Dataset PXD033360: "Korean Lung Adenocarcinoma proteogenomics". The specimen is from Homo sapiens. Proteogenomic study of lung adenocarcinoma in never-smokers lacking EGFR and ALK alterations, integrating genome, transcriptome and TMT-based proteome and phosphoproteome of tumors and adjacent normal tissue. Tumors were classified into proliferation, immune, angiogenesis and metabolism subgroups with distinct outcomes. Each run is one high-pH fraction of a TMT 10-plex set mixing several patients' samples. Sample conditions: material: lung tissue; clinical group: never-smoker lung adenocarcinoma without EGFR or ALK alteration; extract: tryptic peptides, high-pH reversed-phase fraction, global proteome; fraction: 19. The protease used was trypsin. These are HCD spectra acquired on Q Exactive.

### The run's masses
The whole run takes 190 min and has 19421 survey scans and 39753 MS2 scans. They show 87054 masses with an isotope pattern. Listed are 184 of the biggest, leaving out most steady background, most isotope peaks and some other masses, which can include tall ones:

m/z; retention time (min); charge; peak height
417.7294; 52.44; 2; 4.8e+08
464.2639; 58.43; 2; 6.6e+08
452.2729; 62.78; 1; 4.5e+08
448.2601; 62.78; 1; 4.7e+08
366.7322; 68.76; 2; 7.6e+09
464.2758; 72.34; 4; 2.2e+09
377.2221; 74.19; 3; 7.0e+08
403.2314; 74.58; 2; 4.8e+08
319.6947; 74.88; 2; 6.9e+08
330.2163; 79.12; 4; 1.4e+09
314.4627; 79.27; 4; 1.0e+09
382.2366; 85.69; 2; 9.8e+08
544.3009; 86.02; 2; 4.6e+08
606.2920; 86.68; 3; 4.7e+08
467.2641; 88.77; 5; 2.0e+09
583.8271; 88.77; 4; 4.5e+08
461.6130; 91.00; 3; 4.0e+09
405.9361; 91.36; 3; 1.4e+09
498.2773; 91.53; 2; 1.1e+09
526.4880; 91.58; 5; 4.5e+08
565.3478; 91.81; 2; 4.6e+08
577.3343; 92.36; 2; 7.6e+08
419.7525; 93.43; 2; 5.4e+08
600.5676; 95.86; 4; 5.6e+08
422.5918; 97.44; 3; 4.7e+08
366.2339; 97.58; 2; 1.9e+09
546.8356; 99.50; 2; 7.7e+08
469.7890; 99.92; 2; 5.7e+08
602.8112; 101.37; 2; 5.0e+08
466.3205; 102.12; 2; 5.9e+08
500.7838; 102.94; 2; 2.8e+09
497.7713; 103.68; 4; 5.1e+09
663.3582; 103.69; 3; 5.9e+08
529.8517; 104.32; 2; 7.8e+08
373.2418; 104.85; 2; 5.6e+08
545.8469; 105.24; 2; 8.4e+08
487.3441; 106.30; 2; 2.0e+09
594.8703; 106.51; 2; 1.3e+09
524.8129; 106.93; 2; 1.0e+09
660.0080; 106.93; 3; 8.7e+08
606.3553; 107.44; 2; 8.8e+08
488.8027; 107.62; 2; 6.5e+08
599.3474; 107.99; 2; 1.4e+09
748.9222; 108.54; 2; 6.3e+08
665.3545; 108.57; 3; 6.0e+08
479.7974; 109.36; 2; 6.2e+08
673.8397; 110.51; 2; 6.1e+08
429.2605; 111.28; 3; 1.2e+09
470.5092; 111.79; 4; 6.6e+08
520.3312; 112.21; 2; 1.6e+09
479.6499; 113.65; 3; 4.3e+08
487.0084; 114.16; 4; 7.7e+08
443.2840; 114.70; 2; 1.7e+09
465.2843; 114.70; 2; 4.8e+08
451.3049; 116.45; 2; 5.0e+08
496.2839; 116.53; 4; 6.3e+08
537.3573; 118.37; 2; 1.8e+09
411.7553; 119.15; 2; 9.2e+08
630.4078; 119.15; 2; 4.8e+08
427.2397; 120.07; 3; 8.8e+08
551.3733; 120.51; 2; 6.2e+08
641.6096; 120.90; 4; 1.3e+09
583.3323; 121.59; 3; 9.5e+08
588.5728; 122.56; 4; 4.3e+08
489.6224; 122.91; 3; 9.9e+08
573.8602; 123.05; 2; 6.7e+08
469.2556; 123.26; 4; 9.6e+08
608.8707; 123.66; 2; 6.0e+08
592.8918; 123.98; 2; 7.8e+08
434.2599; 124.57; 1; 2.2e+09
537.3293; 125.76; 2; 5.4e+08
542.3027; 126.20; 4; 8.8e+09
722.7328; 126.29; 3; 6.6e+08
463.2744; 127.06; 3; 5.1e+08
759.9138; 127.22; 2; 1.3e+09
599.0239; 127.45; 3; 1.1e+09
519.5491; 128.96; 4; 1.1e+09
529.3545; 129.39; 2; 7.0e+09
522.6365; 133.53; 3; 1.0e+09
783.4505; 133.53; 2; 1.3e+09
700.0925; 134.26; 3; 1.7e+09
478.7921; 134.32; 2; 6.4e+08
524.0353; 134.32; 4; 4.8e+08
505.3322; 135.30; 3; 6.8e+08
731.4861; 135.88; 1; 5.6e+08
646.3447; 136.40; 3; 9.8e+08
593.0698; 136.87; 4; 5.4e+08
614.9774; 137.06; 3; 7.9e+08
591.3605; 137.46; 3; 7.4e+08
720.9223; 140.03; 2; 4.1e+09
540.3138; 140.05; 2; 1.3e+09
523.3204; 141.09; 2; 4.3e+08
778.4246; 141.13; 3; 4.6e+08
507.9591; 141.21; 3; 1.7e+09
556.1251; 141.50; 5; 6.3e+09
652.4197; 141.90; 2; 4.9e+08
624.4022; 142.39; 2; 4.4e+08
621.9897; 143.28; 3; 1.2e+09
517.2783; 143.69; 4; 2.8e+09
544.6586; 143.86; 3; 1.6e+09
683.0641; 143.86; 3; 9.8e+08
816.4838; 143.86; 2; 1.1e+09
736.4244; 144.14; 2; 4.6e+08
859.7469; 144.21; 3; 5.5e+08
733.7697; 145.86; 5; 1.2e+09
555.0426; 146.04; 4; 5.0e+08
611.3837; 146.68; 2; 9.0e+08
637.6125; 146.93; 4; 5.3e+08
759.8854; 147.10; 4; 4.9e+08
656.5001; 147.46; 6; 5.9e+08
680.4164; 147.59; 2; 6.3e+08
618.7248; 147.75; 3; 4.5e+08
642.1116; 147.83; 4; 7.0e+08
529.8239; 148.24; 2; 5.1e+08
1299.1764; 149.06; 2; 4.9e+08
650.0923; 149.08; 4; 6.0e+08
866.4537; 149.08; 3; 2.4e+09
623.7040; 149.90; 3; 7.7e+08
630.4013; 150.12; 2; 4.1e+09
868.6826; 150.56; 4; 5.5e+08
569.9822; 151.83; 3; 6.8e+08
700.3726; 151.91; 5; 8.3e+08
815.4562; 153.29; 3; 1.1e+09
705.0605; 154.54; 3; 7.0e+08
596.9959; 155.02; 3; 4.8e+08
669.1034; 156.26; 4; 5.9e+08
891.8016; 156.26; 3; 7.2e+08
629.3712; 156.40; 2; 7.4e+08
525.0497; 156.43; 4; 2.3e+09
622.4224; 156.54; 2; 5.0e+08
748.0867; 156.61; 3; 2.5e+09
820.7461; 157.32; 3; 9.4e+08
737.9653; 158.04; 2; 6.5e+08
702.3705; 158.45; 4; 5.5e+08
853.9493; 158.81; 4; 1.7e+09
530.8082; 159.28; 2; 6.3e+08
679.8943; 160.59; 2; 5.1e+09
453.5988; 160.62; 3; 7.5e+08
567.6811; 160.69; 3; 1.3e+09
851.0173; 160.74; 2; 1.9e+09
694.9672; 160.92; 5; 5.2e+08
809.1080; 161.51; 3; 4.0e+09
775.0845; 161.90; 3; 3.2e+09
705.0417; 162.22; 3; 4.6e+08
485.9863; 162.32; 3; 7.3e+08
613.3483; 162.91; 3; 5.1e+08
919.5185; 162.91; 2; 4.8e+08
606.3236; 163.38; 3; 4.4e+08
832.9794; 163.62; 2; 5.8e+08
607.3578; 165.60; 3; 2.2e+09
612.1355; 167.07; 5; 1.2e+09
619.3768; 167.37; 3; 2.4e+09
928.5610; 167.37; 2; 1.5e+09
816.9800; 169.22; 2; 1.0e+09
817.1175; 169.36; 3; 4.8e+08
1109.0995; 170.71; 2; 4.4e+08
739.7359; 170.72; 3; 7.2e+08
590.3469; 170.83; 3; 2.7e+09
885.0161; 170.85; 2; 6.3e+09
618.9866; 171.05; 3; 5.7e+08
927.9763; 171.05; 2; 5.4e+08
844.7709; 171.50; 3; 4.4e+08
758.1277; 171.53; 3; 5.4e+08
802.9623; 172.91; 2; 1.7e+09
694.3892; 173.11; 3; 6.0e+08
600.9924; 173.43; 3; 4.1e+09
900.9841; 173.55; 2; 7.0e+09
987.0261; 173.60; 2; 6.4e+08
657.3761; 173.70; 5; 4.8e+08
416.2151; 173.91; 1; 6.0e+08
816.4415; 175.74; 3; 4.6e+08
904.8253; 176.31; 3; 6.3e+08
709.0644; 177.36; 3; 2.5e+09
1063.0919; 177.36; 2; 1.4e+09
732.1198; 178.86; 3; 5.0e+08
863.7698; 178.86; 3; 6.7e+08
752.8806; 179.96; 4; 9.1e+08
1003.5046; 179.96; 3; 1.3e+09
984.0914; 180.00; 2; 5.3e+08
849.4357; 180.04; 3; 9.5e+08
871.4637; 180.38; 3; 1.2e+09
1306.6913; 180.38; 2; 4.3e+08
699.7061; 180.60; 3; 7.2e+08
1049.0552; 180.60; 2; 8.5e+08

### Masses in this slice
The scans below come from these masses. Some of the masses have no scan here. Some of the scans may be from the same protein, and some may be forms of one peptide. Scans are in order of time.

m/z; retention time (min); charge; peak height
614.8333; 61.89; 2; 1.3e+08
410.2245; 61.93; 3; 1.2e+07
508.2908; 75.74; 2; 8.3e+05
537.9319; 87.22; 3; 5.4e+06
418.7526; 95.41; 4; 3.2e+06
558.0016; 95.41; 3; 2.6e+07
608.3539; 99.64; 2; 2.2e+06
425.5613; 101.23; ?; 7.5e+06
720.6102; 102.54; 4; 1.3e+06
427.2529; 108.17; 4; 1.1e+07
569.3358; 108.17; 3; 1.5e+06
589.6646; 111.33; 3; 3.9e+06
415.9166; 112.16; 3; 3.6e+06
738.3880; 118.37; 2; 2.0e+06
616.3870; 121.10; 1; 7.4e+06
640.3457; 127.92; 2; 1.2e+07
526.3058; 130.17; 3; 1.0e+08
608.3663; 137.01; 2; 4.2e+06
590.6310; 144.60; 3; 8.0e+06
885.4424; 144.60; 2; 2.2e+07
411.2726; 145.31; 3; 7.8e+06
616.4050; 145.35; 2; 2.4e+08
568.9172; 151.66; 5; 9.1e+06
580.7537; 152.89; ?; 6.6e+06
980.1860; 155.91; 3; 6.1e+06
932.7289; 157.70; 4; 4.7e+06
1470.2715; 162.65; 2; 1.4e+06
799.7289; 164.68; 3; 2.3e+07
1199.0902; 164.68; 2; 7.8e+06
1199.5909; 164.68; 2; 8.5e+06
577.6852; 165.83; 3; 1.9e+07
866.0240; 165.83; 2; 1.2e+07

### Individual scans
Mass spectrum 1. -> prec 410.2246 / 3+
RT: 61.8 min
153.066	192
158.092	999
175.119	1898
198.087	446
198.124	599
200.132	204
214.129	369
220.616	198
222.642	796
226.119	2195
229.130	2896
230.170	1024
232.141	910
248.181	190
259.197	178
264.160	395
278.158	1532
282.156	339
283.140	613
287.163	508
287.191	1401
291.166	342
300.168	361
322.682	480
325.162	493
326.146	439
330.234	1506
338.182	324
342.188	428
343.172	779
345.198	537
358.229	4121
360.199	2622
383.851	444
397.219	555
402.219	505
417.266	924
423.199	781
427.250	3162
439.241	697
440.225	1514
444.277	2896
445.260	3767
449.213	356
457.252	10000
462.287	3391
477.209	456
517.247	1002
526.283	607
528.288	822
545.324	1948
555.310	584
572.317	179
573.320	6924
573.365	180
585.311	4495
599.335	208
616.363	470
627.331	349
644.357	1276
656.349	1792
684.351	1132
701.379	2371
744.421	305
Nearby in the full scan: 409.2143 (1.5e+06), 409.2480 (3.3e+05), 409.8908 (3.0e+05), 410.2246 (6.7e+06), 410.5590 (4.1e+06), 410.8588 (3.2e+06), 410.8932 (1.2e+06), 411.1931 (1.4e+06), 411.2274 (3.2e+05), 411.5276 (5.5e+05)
Candidate: (+229.16)-GASQAGAPQGR - confident
Source protein: Gelsolin (GSN, P06396)
Peak assignments:
158.092: y1-NH3
175.119: y1
198.124: int(PQ-CO)
214.129: y2-H2O
220.616: y4-NH3^2
226.119: int(PQ)
229.130: y4^2
230.170: tag ion
232.141: y2
259.197: a1
283.140: int(PQG)
287.191: b1
330.234: a2
342.188: y3-H2O
343.172: y3-NH3
358.229: b2
360.199: y3
417.266: a3
427.250: b3-H2O
439.241: y4-H2O
440.225: y4-NH3
445.260: b3
457.252: y4
528.288: y5
545.324: a4
555.310: b4-H2O
573.320: b4
585.311: y6
616.363: a5
627.331: b5-NH3
644.357: b5
656.349: y7
684.351: b6-NH3
701.379: b6

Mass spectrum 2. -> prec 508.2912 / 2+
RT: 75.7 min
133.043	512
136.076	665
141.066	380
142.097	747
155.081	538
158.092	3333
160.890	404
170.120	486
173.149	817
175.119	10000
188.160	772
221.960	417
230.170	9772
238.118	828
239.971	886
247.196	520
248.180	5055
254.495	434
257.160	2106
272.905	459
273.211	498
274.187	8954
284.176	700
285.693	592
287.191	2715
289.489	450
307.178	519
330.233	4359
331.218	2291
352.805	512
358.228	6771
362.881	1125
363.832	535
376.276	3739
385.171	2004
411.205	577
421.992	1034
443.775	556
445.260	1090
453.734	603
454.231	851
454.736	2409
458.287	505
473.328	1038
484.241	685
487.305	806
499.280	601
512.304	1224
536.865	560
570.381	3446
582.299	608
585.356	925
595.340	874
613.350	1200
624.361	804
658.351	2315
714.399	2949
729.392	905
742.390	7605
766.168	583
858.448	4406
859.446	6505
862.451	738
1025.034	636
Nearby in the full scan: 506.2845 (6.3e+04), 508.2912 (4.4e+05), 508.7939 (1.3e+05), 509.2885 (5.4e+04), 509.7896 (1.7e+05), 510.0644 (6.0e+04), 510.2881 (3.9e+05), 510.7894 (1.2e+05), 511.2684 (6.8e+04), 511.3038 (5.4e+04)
Candidate: (+229.16)-GAPGTEVR - confident
Source protein: Chondroitin sulfate proteoglycan 4 (CSPG4, Q6UVK1)
Peak assignments:
155.081: int(PG)
158.092: y1-NH3
175.119: y1
230.170: tag ion
257.160: y2-NH3
274.187: y2
287.191: b1
330.233: a2
358.228: b2
385.171: int(PGTE)
484.241: int(PGTEV)
499.280: prec-H2O^2
512.304: b4
585.356: a5
595.340: b5-H2O
613.350: b5
658.351: y6
714.399: a6
729.392: y7
742.390: b6

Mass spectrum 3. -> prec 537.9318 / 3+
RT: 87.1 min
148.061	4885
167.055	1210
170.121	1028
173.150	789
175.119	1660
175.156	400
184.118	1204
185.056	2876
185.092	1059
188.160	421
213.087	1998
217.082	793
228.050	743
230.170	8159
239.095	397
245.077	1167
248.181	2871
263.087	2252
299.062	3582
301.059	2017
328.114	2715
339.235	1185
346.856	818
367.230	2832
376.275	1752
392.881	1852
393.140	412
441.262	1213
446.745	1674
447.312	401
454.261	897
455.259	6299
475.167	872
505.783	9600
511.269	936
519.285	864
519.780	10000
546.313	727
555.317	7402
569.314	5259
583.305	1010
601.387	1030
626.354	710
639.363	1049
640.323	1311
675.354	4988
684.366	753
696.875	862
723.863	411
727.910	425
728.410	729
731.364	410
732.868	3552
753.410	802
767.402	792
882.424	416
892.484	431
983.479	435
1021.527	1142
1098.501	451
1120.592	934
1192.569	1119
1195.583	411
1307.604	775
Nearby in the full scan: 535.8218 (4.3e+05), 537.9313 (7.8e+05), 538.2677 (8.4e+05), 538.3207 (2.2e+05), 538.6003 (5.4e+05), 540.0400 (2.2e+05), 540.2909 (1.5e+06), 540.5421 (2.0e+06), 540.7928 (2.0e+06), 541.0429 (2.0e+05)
Candidate: (+229.16)-HSEGLREVPDDE - confident
Source protein: MTOR-associated protein MEAK7 (MEAK7, Q6P9B6)
Peak assignments:
148.061: y1
184.118: b1^2
185.092: int(PD-CO)
213.087: int(PD)
217.082: int(SE)
230.170: tag ion
245.077: y2-H2O
263.087: y2
328.114: int(PDD)
339.235: a1
367.230: b1
446.745: b6-NH3^2
454.261: b2
455.259: b6^2
475.167: y4
511.269: b7-NH3^2
519.780: b7^2
569.314: b8^2
583.305: b3
640.323: b4
675.354: b10^2
723.863: b11-H2O^2
732.868: b11^2
753.410: b5
892.484: b6-NH3
1021.527: b7-NH3
1120.592: b8-NH3

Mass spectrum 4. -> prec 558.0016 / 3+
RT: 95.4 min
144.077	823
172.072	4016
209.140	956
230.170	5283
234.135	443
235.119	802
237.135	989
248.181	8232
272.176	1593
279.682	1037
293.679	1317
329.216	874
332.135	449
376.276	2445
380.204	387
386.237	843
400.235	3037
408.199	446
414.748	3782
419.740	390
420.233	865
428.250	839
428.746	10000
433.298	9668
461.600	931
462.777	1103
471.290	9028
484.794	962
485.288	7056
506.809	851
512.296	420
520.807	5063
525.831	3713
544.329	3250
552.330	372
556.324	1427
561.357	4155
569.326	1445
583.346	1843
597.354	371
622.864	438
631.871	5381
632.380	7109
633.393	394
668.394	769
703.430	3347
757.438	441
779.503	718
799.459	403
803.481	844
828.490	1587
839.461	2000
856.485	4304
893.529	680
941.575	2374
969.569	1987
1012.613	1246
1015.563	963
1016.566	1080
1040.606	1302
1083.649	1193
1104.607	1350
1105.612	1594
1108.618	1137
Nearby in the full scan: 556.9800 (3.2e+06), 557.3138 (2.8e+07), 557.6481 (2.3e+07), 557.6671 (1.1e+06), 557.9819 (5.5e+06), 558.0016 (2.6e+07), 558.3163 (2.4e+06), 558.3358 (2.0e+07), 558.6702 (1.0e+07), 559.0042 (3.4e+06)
Candidate: (+229.16)-RAEVNGLAAQGK(+229.16) - confident
Source protein: Fructose-bisphosphate aldolase C (ALDOC, P09972)
Peak assignments:
144.077: int(NG-CO)
172.072: int(NG)
230.170: tag ion
293.679: b3^2
376.276: y1
400.235: b5^2
419.740: b6-H2O^2
420.233: b6-NH3^2
428.746: b6^2
433.298: y2
485.288: b7^2
512.296: b8-NH3^2
520.807: b8^2
544.329: y3-NH3
552.330: prec-NH3^3
556.324: b9^2
561.357: y3
569.326: b3-NH3
668.394: b4-NH3
703.430: y5
799.459: b5
828.490: a6
839.461: b6-NH3
856.485: b6
941.575: a7
969.569: b7
1012.613: a8
1040.606: b8

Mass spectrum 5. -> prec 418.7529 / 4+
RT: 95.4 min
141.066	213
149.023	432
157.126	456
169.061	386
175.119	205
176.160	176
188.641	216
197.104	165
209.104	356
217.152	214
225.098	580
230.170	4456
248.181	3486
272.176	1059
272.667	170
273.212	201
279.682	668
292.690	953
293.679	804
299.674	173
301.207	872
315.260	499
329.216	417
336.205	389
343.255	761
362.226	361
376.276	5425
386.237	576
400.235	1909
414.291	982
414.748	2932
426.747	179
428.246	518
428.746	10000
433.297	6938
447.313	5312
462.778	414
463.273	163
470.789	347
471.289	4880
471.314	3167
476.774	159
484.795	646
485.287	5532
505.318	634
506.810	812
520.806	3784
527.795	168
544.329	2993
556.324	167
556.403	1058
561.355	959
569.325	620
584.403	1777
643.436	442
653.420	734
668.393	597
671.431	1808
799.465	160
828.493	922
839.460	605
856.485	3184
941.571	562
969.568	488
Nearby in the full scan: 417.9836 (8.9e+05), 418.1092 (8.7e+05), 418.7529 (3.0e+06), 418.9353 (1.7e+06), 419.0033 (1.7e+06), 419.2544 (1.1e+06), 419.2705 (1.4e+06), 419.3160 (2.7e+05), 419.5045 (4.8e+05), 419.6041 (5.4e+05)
The same neutral mass as scan 4, in a different charge state and at about the same time. Recurring here: that scan's b6^2, b7, b7^2, b8^2, b9^2, y1, y2 and y3.
Candidate: (+229.16)-RAEVNGLAAQGK(+229.16) - confident
Source protein: Fructose-bisphosphate aldolase C (ALDOC, P09972)
Peak assignments:
188.641: y1^2
217.152: y2^2
230.170: tag ion
272.667: y3-NH3^2
293.679: b3^2
376.276: y1
400.235: b5^2
428.746: b6^2
433.297: y2
476.774: b7-NH3^2
485.287: b7^2
520.806: b8^2
544.329: y3-NH3
556.324: b9^2
561.355: y3
569.325: b3-NH3
668.393: b4-NH3
799.465: b5
828.493: a6
839.460: b6-NH3
856.485: b6
941.571: a7
969.568: b7

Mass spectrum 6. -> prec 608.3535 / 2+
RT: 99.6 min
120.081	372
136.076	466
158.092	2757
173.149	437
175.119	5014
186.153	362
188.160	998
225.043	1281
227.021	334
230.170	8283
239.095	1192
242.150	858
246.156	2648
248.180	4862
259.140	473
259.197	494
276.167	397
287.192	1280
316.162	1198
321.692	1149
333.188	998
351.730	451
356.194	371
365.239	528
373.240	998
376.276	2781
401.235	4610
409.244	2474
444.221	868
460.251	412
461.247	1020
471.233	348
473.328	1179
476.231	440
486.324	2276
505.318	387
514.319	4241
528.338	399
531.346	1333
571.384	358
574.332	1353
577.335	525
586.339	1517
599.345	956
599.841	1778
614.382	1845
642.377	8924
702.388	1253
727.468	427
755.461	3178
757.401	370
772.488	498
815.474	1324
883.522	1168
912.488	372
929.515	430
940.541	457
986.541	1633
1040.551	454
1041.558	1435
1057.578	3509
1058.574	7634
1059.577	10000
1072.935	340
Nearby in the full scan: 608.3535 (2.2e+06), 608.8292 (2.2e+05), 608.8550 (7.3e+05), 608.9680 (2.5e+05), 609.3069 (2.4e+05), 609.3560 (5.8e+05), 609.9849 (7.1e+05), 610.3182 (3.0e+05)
Candidate: (+229.16)-GNLQLQGTR - confident
Source protein: Chondroitin sulfate proteoglycan 4 (CSPG4, Q6UVK1)
Peak assignments:
158.092: y1-NH3
175.119: y1
230.170: tag ion
242.150: int(LQ)
259.140: y2-NH3
259.197: a1
276.167: y2
287.192: b1
316.162: y3-NH3
333.188: y3
356.194: int(NLQ)
373.240: a2
401.235: b2
444.221: y4-NH3
461.247: y4
486.324: a3
514.319: b3
574.332: y5
599.345: prec-H2O^2
599.841: prec-NH3^2
614.382: a4
642.377: b4
702.388: y6
727.468: a5
755.461: b5
815.474: y7
883.522: b6
912.488: y8-NH3
929.515: y8
940.541: b7

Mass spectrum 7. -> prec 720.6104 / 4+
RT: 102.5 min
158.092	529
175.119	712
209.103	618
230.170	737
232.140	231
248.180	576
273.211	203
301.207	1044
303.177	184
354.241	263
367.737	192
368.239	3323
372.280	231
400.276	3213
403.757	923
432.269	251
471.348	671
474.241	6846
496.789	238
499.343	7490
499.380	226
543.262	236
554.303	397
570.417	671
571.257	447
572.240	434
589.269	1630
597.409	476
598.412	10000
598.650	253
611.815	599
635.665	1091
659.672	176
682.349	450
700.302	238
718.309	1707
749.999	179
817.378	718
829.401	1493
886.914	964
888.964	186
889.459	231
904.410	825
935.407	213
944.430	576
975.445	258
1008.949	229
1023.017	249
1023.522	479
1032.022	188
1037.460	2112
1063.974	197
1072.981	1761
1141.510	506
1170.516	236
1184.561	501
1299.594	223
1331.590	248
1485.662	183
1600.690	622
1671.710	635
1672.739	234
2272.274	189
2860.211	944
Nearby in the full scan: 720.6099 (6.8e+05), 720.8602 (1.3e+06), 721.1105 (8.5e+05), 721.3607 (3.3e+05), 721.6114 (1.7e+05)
Candidate: (+229.16)-AVVVHAGEDDLGRGGNQASVEN(+0.98)GNAGR - confident
Source protein: Extracellular superoxide dismutase [Cu-Zn] (SOD3, P08294)
Peak assignments:
158.092: y1-NH3
175.119: y1
209.103: int(HA)
230.170: tag ion
232.140: y2
273.211: a1
301.207: b1
303.177: y3
368.239: b5^2
372.280: a2
400.276: b2
403.757: b6^2
432.269: b7^2
471.348: a3
474.241: y5
496.789: b8^2
499.343: b3
554.303: b9^2
570.417: a4
572.240: y6-NH3
589.269: y6
598.412: b4
611.815: b10^2
635.665: b17^3
700.302: y7-H2O
718.309: y7
817.378: y8
829.401: y17^2
886.914: y18^2
888.964: b16^2
889.459: b16^2 13C
904.410: y9
944.430: y19^2
975.445: y10
1008.949: y20^2
1023.017: b19-H2O^2
1023.522: b19-H2O^2 13C
1032.022: b19^2
1037.460: y21^2
1063.974: y22-H2O^2
1072.981: y22^2
1141.510: y23^2
1331.590: y14

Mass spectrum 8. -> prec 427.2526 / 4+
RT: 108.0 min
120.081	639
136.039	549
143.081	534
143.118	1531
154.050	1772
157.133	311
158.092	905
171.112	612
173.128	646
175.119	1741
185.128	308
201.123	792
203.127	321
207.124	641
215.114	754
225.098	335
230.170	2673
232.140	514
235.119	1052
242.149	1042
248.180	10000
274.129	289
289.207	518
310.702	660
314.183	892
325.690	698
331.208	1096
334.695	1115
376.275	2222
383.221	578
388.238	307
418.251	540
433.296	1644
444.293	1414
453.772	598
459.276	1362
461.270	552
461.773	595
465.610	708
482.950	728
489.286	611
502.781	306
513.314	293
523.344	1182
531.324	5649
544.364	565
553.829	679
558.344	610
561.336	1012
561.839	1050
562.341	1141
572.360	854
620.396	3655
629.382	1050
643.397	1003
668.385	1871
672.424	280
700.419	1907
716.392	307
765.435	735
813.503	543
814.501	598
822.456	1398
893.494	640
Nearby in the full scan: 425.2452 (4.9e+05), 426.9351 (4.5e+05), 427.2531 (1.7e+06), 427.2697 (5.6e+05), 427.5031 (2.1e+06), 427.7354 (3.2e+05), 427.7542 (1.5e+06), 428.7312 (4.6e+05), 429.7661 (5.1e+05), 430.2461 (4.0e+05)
Candidate: (+229.16)-AGLAASLAGPHSIVGR - confident
Source protein: Extracellular superoxide dismutase [Cu-Zn] (SOD3, P08294)
Peak assignments:
158.092: y1-NH3
175.119: y1
215.114: y2-NH3
230.170: tag ion
232.140: y2
242.149: int(GLA)
314.183: y3-NH3
325.690: y6-H2O^2
331.208: y3
334.695: y6^2
383.221: y7^2
444.293: y4
513.314: y5-H2O
531.324: y5
668.385: y6
672.424: a6
700.419: b6
765.435: y7
813.503: b7
822.456: y8
893.494: y9

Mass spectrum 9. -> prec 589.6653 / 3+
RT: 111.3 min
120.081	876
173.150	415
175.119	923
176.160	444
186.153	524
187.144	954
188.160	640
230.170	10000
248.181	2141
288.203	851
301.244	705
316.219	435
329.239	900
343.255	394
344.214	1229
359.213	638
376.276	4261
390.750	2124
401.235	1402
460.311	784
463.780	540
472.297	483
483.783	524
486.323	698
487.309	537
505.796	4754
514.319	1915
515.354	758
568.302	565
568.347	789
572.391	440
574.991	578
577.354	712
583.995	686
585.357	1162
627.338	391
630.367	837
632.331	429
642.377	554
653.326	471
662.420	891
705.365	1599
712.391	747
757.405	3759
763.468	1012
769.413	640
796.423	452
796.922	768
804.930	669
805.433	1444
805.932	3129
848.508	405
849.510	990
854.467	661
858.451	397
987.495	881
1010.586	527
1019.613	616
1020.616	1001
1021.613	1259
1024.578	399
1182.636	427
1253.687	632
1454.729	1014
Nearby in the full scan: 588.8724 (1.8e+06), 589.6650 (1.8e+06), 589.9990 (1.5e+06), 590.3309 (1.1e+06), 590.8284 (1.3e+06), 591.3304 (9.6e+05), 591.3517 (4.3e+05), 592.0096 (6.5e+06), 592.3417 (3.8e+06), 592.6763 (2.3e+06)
Candidate: (+229.16)-NGLAGDTETFRK(+229.16) - confident
Source protein: Chondroitin sulfate proteoglycan 4 (CSPG4, Q6UVK1)
Peak assignments:
120.081: F immonium
230.170: tag ion
316.219: a1
344.214: b1
376.276: y1
390.750: y4^2
401.235: b2
486.323: a3
505.796: y6^2
514.319: b3
515.354: y2-NH3
583.995: prec-NH3^3
585.357: b4
627.338: y9^2
642.377: b5
662.420: y3-NH3
712.391: y11^2
757.405: b6
763.468: y4-NH3
858.451: b7
987.495: b8
1010.586: y6
1182.636: y8

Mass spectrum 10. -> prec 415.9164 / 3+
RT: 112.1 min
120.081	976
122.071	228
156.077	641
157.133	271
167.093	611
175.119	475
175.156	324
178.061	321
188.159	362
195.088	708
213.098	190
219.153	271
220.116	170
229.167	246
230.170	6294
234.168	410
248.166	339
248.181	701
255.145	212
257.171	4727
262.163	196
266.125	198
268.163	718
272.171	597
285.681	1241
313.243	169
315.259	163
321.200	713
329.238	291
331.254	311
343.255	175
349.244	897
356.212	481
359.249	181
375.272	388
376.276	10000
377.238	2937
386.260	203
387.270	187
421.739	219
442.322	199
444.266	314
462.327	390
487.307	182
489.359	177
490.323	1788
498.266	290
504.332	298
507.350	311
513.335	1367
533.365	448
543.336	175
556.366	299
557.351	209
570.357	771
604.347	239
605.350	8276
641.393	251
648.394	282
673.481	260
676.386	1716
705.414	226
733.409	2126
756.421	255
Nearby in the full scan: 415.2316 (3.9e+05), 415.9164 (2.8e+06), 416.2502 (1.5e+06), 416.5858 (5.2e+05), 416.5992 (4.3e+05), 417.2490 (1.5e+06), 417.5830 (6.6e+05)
Candidate: (+229.16)-FLDAGHK(+229.16) - confident
Source protein: Protein disulfide-isomerase A3 (PDIA3, P30101)
Peak assignments:
120.081: F immonium
167.093: int(GH-CO)
195.088: int(GH)
230.170: tag ion
257.171: y2^2
266.125: int(AGH)
285.681: y3^2
321.200: y4^2
349.244: a1
359.249: y1-NH3
376.276: y1
377.238: b1
462.327: a2
490.323: b2
513.335: y2
570.357: y3
605.350: b3
641.393: y4
648.394: a4
676.386: b4
705.414: a5
733.409: b5
756.421: y5

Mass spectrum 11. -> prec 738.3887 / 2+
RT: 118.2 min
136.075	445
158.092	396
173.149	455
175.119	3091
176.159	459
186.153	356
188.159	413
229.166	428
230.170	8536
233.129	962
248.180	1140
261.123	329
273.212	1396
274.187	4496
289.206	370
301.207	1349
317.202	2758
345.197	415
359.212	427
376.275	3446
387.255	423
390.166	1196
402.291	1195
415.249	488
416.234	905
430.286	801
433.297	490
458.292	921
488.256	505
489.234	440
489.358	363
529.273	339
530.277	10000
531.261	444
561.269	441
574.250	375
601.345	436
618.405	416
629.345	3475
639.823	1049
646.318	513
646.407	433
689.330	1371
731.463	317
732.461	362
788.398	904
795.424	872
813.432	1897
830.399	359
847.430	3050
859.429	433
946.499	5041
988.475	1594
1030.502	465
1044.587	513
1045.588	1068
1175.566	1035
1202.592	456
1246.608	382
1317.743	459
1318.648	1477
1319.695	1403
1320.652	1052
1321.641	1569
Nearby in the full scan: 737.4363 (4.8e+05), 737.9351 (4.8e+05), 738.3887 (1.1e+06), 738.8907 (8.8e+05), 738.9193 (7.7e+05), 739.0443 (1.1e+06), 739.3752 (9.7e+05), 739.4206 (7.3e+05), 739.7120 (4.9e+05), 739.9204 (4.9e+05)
Candidate: (+229.16)-ANDVPSPYEVR - confident
Source protein: Protein disulfide-isomerase A3 (PDIA3, P30101)
Peak assignments:
136.075: Y immonium
158.092: y1-NH3
175.119: y1
230.170: tag ion
233.129: int(PY-CO)
261.123: int(PY)
273.212: a1
274.187: y2
301.207: b1
387.255: a2
390.166: int(PYE)
415.249: b2
489.234: int(PYEV)
530.277: b3
531.261: y9^2
574.250: int(PSPYE)
629.345: b4
646.318: y5-NH3
795.424: b6-H2O
813.432: b6
830.399: y7-NH3
847.430: y7
946.499: y8
1175.566: y10
1202.592: b9

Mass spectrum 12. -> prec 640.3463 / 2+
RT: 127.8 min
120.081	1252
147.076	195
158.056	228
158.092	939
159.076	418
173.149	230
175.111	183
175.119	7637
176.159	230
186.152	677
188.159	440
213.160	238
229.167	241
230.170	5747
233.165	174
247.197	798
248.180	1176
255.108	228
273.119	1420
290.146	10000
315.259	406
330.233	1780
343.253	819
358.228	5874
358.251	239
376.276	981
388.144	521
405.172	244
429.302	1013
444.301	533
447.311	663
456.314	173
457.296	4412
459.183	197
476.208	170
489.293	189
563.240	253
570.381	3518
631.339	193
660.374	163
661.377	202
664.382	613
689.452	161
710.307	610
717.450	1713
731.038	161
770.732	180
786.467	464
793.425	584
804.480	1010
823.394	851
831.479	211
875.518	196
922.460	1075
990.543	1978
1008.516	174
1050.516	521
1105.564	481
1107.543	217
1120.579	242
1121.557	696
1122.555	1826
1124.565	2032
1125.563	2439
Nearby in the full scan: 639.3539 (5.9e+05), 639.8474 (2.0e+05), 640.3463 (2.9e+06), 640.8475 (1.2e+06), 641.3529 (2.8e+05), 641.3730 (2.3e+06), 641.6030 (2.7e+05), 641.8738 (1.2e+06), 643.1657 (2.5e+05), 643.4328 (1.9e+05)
Candidate: (+229.16)-QVLFSADDR - confident
Source protein: Fructose-bisphosphate aldolase C (ALDOC, P09972)
Peak assignments:
120.081: F immonium
158.092: y1-NH3
159.076: int(SA)
175.119: y1
213.160: int(VL)
230.170: tag ion
273.119: y2-NH3
290.146: y2
330.233: a1
358.228: b1
388.144: y3-NH3
405.172: y3
429.302: a2
457.296: b2
459.183: y4-NH3
476.208: y4
563.240: y5
570.381: b3
631.339: prec-H2O^2
689.452: a4
710.307: y6
717.450: b4
786.467: b5-H2O
804.480: b5
823.394: y7
875.518: b6
922.460: y8
990.543: b7
1105.564: b8

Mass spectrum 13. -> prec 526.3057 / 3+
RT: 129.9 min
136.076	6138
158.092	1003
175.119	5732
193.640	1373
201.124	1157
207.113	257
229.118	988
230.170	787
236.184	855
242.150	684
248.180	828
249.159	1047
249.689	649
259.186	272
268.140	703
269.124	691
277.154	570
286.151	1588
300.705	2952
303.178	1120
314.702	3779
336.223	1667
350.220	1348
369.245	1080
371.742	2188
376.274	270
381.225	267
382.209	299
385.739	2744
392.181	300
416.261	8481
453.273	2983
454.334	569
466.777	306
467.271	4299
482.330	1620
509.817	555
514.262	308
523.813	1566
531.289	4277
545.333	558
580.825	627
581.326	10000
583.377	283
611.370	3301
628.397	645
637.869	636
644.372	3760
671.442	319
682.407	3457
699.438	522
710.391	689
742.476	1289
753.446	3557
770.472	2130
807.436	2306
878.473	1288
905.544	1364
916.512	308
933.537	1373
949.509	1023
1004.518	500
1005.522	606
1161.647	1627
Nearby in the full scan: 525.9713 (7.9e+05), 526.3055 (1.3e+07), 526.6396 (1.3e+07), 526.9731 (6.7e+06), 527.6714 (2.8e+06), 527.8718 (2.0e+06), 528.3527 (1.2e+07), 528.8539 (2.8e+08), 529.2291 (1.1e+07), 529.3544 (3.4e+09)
Candidate: (+229.16)-RLEAAYLDLQR - confident
Source protein: Tubulin-specific chaperone A (TBCA, O75347)
Peak assignments:
136.076: Y immonium
158.092: y1-NH3
175.119: y1
193.640: b1^2
201.124: int(LD-CO)
229.118: int(LD)
230.170: tag ion
242.150: int(LQ)
249.159: int(YL-CO)
277.154: int(YL)
286.151: y2-NH3
303.178: y2
314.702: b3^2
350.220: b4^2
385.739: b5^2
392.181: int(YLD)
416.261: y3
467.271: b6^2
482.330: b2-NH3
514.262: y4-NH3
523.813: b7^2
531.289: y4
581.326: b8^2
611.370: b3-NH3
628.397: b3
637.869: b9^2
644.372: y5
671.442: a4
682.407: b4-NH3
699.438: b4
742.476: a5
753.446: b5-NH3
770.472: b5
807.436: y6
878.473: y7
905.544: a6
916.512: b6-NH3
933.537: b6
949.509: y8
1161.647: b8

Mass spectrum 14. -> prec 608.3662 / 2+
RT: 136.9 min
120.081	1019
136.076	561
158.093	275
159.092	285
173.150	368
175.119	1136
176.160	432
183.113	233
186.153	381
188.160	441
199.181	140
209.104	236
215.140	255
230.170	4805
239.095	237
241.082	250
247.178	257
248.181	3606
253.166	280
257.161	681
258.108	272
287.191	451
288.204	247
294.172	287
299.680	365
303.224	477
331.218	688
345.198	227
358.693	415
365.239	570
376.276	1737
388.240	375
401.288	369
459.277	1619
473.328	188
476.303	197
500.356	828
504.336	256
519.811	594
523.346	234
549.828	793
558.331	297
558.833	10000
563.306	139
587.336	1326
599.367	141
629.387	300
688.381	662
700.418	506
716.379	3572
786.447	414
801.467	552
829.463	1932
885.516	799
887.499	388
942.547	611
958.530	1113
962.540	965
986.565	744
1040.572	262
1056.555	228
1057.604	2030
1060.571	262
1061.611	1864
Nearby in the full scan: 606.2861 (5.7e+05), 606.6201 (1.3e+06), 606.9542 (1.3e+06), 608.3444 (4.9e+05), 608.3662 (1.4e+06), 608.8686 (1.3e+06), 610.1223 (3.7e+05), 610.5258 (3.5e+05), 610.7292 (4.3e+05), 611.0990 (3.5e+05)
Candidate: (+229.16)-TGAQELLRV - confident
Source protein: Gelsolin (GSN, P06396)
Peak assignments:
230.170: tag ion
257.161: y2-NH3
303.224: a1
331.218: b1
388.240: b2
459.277: b3
500.356: y4
549.828: b8^2
587.336: b4
599.367: prec-H2O^2
688.381: a5
716.379: b5
801.467: a6
829.463: b6
885.516: y8
942.547: b7

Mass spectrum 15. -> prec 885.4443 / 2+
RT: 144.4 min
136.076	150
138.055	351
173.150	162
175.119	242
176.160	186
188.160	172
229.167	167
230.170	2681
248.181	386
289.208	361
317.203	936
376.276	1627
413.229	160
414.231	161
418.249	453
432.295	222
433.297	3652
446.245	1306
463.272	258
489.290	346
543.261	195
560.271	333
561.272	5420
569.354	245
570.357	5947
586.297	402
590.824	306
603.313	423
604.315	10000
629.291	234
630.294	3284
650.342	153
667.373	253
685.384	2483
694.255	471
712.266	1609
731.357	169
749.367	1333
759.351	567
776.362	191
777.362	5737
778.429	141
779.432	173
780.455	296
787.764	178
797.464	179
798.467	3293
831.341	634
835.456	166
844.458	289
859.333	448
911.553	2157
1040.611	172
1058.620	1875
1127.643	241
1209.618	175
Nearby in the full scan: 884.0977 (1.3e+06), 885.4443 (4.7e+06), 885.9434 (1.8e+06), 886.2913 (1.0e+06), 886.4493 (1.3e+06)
Candidate: (+229.16)-SEDC(+47.98)FILDHGK(+229.16) - probable
Source protein: Gelsolin (GSN, P06396)
Peak assignments:
230.170: tag ion
289.208: a1
317.203: b1
376.276: y1
418.249: a2
433.297: y2
446.245: b2
543.261: b3-H2O
561.272: b3
570.357: y3
667.373: y4-H2O
685.384: y4
694.255: b4-H2O
712.266: b4
780.455: y5-H2O
798.467: y5
831.341: a5
859.333: b5
911.553: y6
1040.611: y7-H2O
1058.620: y7
1209.618: y8

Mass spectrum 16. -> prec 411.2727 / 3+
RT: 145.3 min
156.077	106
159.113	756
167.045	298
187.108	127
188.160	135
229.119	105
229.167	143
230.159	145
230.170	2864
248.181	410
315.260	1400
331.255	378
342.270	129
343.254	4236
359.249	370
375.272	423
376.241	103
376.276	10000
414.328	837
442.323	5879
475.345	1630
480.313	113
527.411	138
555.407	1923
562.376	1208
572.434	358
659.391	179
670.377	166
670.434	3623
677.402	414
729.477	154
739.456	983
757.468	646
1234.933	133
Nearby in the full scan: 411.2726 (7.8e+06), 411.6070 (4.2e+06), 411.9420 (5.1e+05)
Candidate: (+229.16)-LVLDSVK(+229.16) - confident
Source protein: Tubulin-specific chaperone A (TBCA, O75347)
Peak assignments:
159.113: int(SV-CO)
187.108: int(SV)
229.119: int(LD)
230.170: tag ion
315.260: a1
343.254: b1
359.249: y1-NH3
376.276: y1
414.328: a2
442.323: b2
475.345: y2
527.411: a3
555.407: b3
562.376: y3
659.391: y4-H2O
670.434: b4
677.402: y4
739.456: b5-H2O
757.468: b5

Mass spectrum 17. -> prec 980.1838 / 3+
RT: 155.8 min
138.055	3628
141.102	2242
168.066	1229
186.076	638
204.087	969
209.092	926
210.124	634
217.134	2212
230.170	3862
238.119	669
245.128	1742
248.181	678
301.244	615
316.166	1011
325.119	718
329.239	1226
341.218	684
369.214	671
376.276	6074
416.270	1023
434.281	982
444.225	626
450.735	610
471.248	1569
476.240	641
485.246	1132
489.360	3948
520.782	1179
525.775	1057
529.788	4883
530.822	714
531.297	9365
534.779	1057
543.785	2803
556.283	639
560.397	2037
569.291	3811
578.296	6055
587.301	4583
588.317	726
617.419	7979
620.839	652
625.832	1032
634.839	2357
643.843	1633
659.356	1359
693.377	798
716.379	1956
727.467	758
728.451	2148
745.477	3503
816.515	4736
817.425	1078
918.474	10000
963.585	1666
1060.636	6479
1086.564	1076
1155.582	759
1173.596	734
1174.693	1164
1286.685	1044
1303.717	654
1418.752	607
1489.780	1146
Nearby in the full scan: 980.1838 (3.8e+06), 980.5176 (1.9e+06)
Candidate: (+229.16)-VSN(+0.98)GAGTM(+15.99)SVSLVADENPFAQGALK(+229.16) - confident
Source protein: Gelsolin (GSN, P06396)
Peak assignments:
217.134: int(PF-CO)
230.170: tag ion
245.128: int(PF)
301.244: a1
316.166: int(PFA)
329.239: b1
376.276: y1
416.270: b2
444.225: int(PFAQ)
489.360: y2
530.822: y8^2
531.297: b3
560.397: y3
588.317: b4
617.419: y4
659.356: b5
716.379: b6
728.451: y5-NH3
745.477: y5
816.515: y6
817.425: b7
963.585: y7
1060.636: y8
1086.564: b10-CH4SO
1173.596: b11-CH4SO
1286.685: y10-NH3
1303.717: y10
1418.752: y11
1489.780: y12

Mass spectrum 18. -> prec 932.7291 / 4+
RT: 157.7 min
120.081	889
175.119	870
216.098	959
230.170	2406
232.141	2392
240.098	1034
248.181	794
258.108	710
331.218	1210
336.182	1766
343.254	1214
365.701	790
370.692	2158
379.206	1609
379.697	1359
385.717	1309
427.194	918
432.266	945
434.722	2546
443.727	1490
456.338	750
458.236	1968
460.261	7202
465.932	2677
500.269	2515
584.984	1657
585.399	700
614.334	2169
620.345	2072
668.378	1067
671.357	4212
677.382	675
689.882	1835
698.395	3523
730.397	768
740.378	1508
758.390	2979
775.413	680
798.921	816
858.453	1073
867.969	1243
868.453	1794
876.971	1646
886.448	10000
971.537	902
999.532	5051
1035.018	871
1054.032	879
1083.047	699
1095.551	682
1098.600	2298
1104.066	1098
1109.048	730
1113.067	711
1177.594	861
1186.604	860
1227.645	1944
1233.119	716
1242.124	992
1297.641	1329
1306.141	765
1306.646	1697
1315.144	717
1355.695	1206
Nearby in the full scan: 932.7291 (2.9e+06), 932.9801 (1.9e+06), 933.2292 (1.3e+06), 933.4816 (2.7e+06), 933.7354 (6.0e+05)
Candidate: (+229.16)-TEPGGSQLVEQFTQQDLEDGRLGLEVGRPEGR picked at isotope +1 - confident
Source protein: Chondroitin sulfate proteoglycan 4 (CSPG4, Q6UVK1)
Peak assignments:
120.081: F immonium
175.119: y1
216.098: int(SQ)
230.170: tag ion
232.141: y2
240.098: int(EQ-H2O)
258.108: int(EQ)
331.218: b1
336.182: y6^2
385.717: y7^2
427.194: int(PGGSQ)
432.266: a2
458.236: y4
460.261: b2
465.932: y13^3
584.984: y16^3
614.334: b4
671.357: b5
689.882: y13-NH3^2
698.395: y13^2
730.397: a6
740.378: b6-H2O
758.390: b6
858.453: a7
867.969: y16-H2O^2
876.971: y16^2
886.448: b7
971.537: a8
999.532: b8
1054.032: y19-NH3^2
1098.600: b9
1104.066: y20-H2O^2
1113.067: y20^2
1177.594: y21-H2O^2
1186.604: y21^2
1227.645: b10
1242.124: y22-NH3^2
1306.141: y23-H2O^2
1306.646: y23-NH3^2
1315.144: y23^2
1355.695: b11

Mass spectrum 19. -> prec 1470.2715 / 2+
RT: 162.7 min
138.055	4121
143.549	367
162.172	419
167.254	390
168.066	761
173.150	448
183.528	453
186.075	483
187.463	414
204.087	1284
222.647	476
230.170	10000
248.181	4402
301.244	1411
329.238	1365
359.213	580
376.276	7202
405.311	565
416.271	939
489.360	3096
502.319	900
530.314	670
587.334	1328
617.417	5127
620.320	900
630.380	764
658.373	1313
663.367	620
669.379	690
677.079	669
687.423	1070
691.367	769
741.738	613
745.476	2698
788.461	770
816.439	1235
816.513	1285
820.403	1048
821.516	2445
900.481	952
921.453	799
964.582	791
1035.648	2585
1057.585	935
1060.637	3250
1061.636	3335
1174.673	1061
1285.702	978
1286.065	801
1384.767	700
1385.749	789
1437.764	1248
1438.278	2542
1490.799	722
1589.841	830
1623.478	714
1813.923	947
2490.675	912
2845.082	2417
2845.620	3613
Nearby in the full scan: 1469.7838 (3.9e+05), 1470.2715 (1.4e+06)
Candidate: (+229.16)-VSNGAGTM(+15.99)SVSLVADENPFAQGALK(+229.16) picked at isotope +2 - confident
Source protein: Gelsolin (GSN, P06396)
Peak assignments:
230.170: tag ion
301.244: a1
329.238: b1
376.276: y1
416.271: b2
489.360: y2
502.319: a3
530.314: b3
587.334: b4
617.417: y4
630.380: a5
658.373: b5
745.476: y5
816.439: b7
816.513: y6
1060.637: y8
1061.636: y8 13C
1174.673: y9
1285.702: y10-H2O
1384.767: b13-CH4SO

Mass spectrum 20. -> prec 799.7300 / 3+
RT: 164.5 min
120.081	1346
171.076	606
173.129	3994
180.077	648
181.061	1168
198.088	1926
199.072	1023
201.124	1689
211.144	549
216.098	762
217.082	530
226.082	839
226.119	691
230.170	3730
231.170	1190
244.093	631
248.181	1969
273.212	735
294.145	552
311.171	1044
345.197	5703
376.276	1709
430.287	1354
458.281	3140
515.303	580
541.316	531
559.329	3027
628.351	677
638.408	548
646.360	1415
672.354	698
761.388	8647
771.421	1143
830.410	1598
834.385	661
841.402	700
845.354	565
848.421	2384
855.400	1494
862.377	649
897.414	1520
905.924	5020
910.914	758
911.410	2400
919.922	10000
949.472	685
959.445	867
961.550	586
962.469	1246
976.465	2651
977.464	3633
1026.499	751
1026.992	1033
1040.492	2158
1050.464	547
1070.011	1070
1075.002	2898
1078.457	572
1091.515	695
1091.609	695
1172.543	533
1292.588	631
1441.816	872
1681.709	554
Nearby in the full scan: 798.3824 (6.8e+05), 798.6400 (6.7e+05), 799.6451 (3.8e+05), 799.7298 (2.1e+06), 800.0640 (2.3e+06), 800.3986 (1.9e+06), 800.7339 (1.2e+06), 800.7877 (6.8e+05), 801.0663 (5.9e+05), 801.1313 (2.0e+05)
Candidate: (+229.16)-DITSDSENSNFRNEIQSLV - confident
Source protein: Tumor necrosis factor receptor superfamily member 6 (FAS, P25445)
Peak assignments:
120.081: F immonium
173.129: int(SL-CO)
198.088: int(QS-H2O)
199.072: int(SE-H2O)
201.124: int(SL)
216.098: int(QS)
217.082: int(SE)
226.082: int(EN-H2O)
230.170: tag ion
231.170: y2
244.093: int(EN)
345.197: b1
430.287: a2
458.281: b2
541.316: b3-H2O
559.329: b3
628.351: b4-H2O
646.360: b4
761.388: b5
830.410: b6-H2O
848.421: b6
855.400: b13^2
910.914: b14-H2O^2
911.410: b14-NH3^2
919.922: b14^2
949.472: a7
959.445: b7-H2O
976.465: b15^2
977.464: b7
1026.992: y18^2
1040.492: b16^2
1075.002: b17-H2O^2
1091.515: b8
1292.588: b10

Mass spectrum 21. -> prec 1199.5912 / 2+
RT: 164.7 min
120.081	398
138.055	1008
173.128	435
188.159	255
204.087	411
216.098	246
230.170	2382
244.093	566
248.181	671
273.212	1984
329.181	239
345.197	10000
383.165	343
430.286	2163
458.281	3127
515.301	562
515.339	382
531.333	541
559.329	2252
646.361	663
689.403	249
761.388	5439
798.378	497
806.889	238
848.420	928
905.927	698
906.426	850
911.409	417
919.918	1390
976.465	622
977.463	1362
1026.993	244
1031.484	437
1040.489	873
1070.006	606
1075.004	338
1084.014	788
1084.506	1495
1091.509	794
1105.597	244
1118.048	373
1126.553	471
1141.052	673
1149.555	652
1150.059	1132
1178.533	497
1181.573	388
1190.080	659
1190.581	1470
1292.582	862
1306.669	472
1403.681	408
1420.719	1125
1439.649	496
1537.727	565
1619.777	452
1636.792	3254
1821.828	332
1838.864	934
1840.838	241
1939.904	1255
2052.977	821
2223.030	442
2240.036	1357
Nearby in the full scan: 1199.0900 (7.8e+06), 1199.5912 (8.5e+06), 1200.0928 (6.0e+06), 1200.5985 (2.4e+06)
Candidate: (+229.16)-DITSDSENSNFRNEIQSLV picked at isotope +1 - confident
Source protein: Tumor necrosis factor receptor superfamily member 6 (FAS, P25445)
Peak assignments:
120.081: F immonium
216.098: int(QS)
230.170: tag ion
244.093: int(EN)
329.181: int(IQS)
345.197: b1
430.286: a2
458.281: b2
531.333: a3
559.329: b3
646.361: b4
761.388: b5
798.378: b12^2
848.420: b6
911.409: b14-NH3^2
919.918: b14^2
976.465: b15^2
977.463: b7
1026.993: y18^2
1031.484: b16-H2O^2
1040.489: b16^2
1075.004: b17-H2O^2
1084.014: b17^2
1084.506: b17^2 13C
1091.509: b8
1105.597: y9
1178.533: b9
1190.080: prec-H2O^2
1190.581: prec-NH3^2
1292.582: b10
1306.669: y11
1403.681: y12-NH3
1420.719: y12
1439.649: b11
1619.777: y14-NH3
1636.792: y14
1939.904: y17
2052.977: y18

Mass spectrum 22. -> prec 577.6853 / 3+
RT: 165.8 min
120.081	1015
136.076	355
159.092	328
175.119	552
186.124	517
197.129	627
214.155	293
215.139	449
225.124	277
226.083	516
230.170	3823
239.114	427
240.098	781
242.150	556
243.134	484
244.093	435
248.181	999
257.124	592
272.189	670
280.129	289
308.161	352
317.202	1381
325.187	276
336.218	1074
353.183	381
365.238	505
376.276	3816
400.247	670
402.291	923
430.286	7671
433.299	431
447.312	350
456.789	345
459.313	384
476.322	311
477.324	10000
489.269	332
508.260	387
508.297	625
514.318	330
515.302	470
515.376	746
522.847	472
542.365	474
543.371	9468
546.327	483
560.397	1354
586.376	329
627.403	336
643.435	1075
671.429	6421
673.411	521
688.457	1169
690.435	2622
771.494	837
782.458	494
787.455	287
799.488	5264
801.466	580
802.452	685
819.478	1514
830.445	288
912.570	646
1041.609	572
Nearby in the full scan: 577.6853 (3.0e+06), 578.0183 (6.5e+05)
Candidate: (+229.16)-SLLQQLENVTK(+229.16) - confident
Source protein: E3 ubiquitin-protein ligase TRIM33 (TRIM33, Q9UPN9)
Peak assignments:
214.155: int(LQ-CO)
215.139: int(LE-CO)
225.124: int(LE-H2O)
226.083: int(EN-H2O)
230.170: tag ion
242.150: int(LQ)
243.134: int(LE)
244.093: int(EN)
257.124: int(QQ)
317.202: b1
376.276: y1
402.291: a2
430.286: b2
459.313: y2-H2O
477.324: y2
515.376: a3
543.371: b3
643.435: a4
671.429: b4
673.411: y4-NH3
690.435: y4
771.494: a5
782.458: b5-NH3
799.488: b5
801.466: y5-H2O
802.452: y5-NH3
819.478: y5
912.570: b6
1041.609: b7

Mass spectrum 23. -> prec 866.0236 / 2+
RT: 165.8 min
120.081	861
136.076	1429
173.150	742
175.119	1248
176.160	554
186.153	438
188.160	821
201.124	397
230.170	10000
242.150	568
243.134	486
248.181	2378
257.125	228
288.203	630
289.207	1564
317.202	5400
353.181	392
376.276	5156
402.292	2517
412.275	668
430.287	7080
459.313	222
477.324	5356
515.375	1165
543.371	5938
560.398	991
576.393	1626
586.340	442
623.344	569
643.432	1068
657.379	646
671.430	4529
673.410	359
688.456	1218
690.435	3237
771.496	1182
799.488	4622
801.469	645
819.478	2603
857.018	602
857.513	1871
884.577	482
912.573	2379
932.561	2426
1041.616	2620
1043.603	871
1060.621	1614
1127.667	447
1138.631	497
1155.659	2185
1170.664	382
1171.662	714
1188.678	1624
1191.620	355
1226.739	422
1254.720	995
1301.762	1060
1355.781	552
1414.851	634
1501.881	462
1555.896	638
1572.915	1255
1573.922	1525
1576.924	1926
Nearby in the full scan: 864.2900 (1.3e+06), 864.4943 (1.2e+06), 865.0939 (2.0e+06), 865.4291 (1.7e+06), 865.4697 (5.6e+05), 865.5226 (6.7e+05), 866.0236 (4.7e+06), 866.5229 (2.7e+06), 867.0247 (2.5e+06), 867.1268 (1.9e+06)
Same neutral mass as scan 22, at another charge and at about the same time. The peaks in common include that scan's b4, b5, b6, b7, y1, y2, y4 and y5.
Candidate: (+229.16)-SLLQQLENVTK(+229.16) - confident
Source protein: E3 ubiquitin-protein ligase TRIM33 (TRIM33, Q9UPN9)
Peak assignments:
201.124: int(VT)
230.170: tag ion
242.150: int(LQ)
243.134: int(LE)
257.125: int(QQ)
289.207: a1
317.202: b1
376.276: y1
402.292: a2
412.275: b2-H2O
430.287: b2
459.313: y2-H2O
477.324: y2
515.375: a3
543.371: b3
576.393: y3
643.432: a4
671.430: b4
673.410: y4-NH3
690.435: y4
771.496: a5
799.488: b5
801.469: y5-H2O
819.478: y5
857.018: prec-H2O^2
857.513: prec-NH3^2
884.577: a6
912.573: b6
932.561: y6
1041.616: b7
1043.603: y7-NH3
1060.621: y7
1127.667: a8
1138.631: b8-NH3
1155.659: b8
1170.664: y8-H2O
1171.662: y8-NH3
1188.678: y8
1226.739: a9
1254.720: b9
1301.762: y9
1355.781: b10
1414.851: y10

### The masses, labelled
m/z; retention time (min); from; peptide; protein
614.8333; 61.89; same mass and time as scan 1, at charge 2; (+229.16)-GASQAGAPQGR; GSN
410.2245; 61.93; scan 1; (+229.16)-GASQAGAPQGR; GSN
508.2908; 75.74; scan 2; (+229.16)-GAPGTEVR; CSPG4
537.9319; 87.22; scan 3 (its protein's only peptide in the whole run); (+229.16)-HSEGLREVPDDE; MEAK7 (rests on one peptide)
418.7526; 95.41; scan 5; (+229.16)-RAEVNGLAAQGK(+229.16); ALDOC
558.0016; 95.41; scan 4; (+229.16)-RAEVNGLAAQGK(+229.16); ALDOC
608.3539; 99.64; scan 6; (+229.16)-GNLQLQGTR; CSPG4
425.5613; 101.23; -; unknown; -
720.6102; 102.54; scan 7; (+229.16)-AVVVHAGEDDLGRGGNQASVEN(+0.98)GNAGR; SOD3
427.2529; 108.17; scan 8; (+229.16)-AGLAASLAGPHSIVGR; SOD3
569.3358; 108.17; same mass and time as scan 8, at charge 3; (+229.16)-AGLAASLAGPHSIVGR; SOD3
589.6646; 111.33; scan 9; (+229.16)-NGLAGDTETFRK(+229.16); CSPG4
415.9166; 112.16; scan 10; (+229.16)-FLDAGHK(+229.16); PDIA3
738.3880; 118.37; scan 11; (+229.16)-ANDVPSPYEVR; PDIA3
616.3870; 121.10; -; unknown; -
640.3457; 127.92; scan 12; (+229.16)-QVLFSADDR; ALDOC
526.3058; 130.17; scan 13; (+229.16)-RLEAAYLDLQR; TBCA
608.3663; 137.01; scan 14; (+229.16)-TGAQELLRV; GSN
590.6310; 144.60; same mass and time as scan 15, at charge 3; (+229.16)-SEDC(+47.98)FILDHGK(+229.16); GSN
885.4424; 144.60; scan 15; (+229.16)-SEDC(+47.98)FILDHGK(+229.16); GSN
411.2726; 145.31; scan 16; (+229.16)-LVLDSVK(+229.16); TBCA
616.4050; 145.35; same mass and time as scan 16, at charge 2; (+229.16)-LVLDSVK(+229.16); TBCA
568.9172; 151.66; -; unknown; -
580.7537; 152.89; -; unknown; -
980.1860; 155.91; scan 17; (+229.16)-VSN(+0.98)GAGTM(+15.99)SVSLVADENPFAQGALK(+229.16); GSN
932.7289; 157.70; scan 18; (+229.16)-TEPGGSQLVEQFTQQDLEDGRLGLEVGRPEGR picked at isotope +1; CSPG4
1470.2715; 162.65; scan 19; (+229.16)-VSNGAGTM(+15.99)SVSLVADENPFAQGALK(+229.16) picked at isotope +2; GSN
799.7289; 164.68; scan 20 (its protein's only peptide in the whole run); (+229.16)-DITSDSENSNFRNEIQSLV; FAS (rests on one peptide)
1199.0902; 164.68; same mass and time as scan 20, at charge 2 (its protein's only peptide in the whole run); (+229.16)-DITSDSENSNFRNEIQSLV; FAS (rests on one peptide)
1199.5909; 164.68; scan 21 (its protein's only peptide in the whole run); (+229.16)-DITSDSENSNFRNEIQSLV picked at isotope +1; FAS (rests on one peptide)
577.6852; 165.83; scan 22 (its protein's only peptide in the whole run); (+229.16)-SLLQQLENVTK(+229.16); TRIM33 (rests on one peptide)
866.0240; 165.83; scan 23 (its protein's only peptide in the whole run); (+229.16)-SLLQQLENVTK(+229.16); TRIM33 (rests on one peptide)

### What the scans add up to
- Scans 1, 14, 15, 17 and 19: 4 peptides of Gelsolin (GSN, P06396). These scans cover residues 33-43, 303-338 and 616-624 of its 782 residues.
- Scans 2, 6, 9 and 18: 4 peptides of Chondroitin sulfate proteoglycan 4 (CSPG4, Q6UVK1). These scans cover residues 832-840, 1525-1532, 2102-2133 and 2266-2277 of its 2322 residues.
- Scans 4, 5 and 12: 2 peptides of Fructose-bisphosphate aldolase C (ALDOC, P09972). These scans cover residues 61-69 and 331-342 of its 364 residues.
- Scans 7 and 8: 2 peptides of Extracellular superoxide dismutase [Cu-Zn] (SOD3, P08294). These scans cover residues 161-203 of its 240 residues.
- Scans 10 and 11: 2 peptides of Protein disulfide-isomerase A3 (PDIA3, P30101). These scans cover residues 290-296 and 438-448 of its 505 residues.
- Scans 13 and 16: 2 peptides of Tubulin-specific chaperone A (TBCA, O75347). These scans cover residues 70-80 and 99-105 of its 108 residues.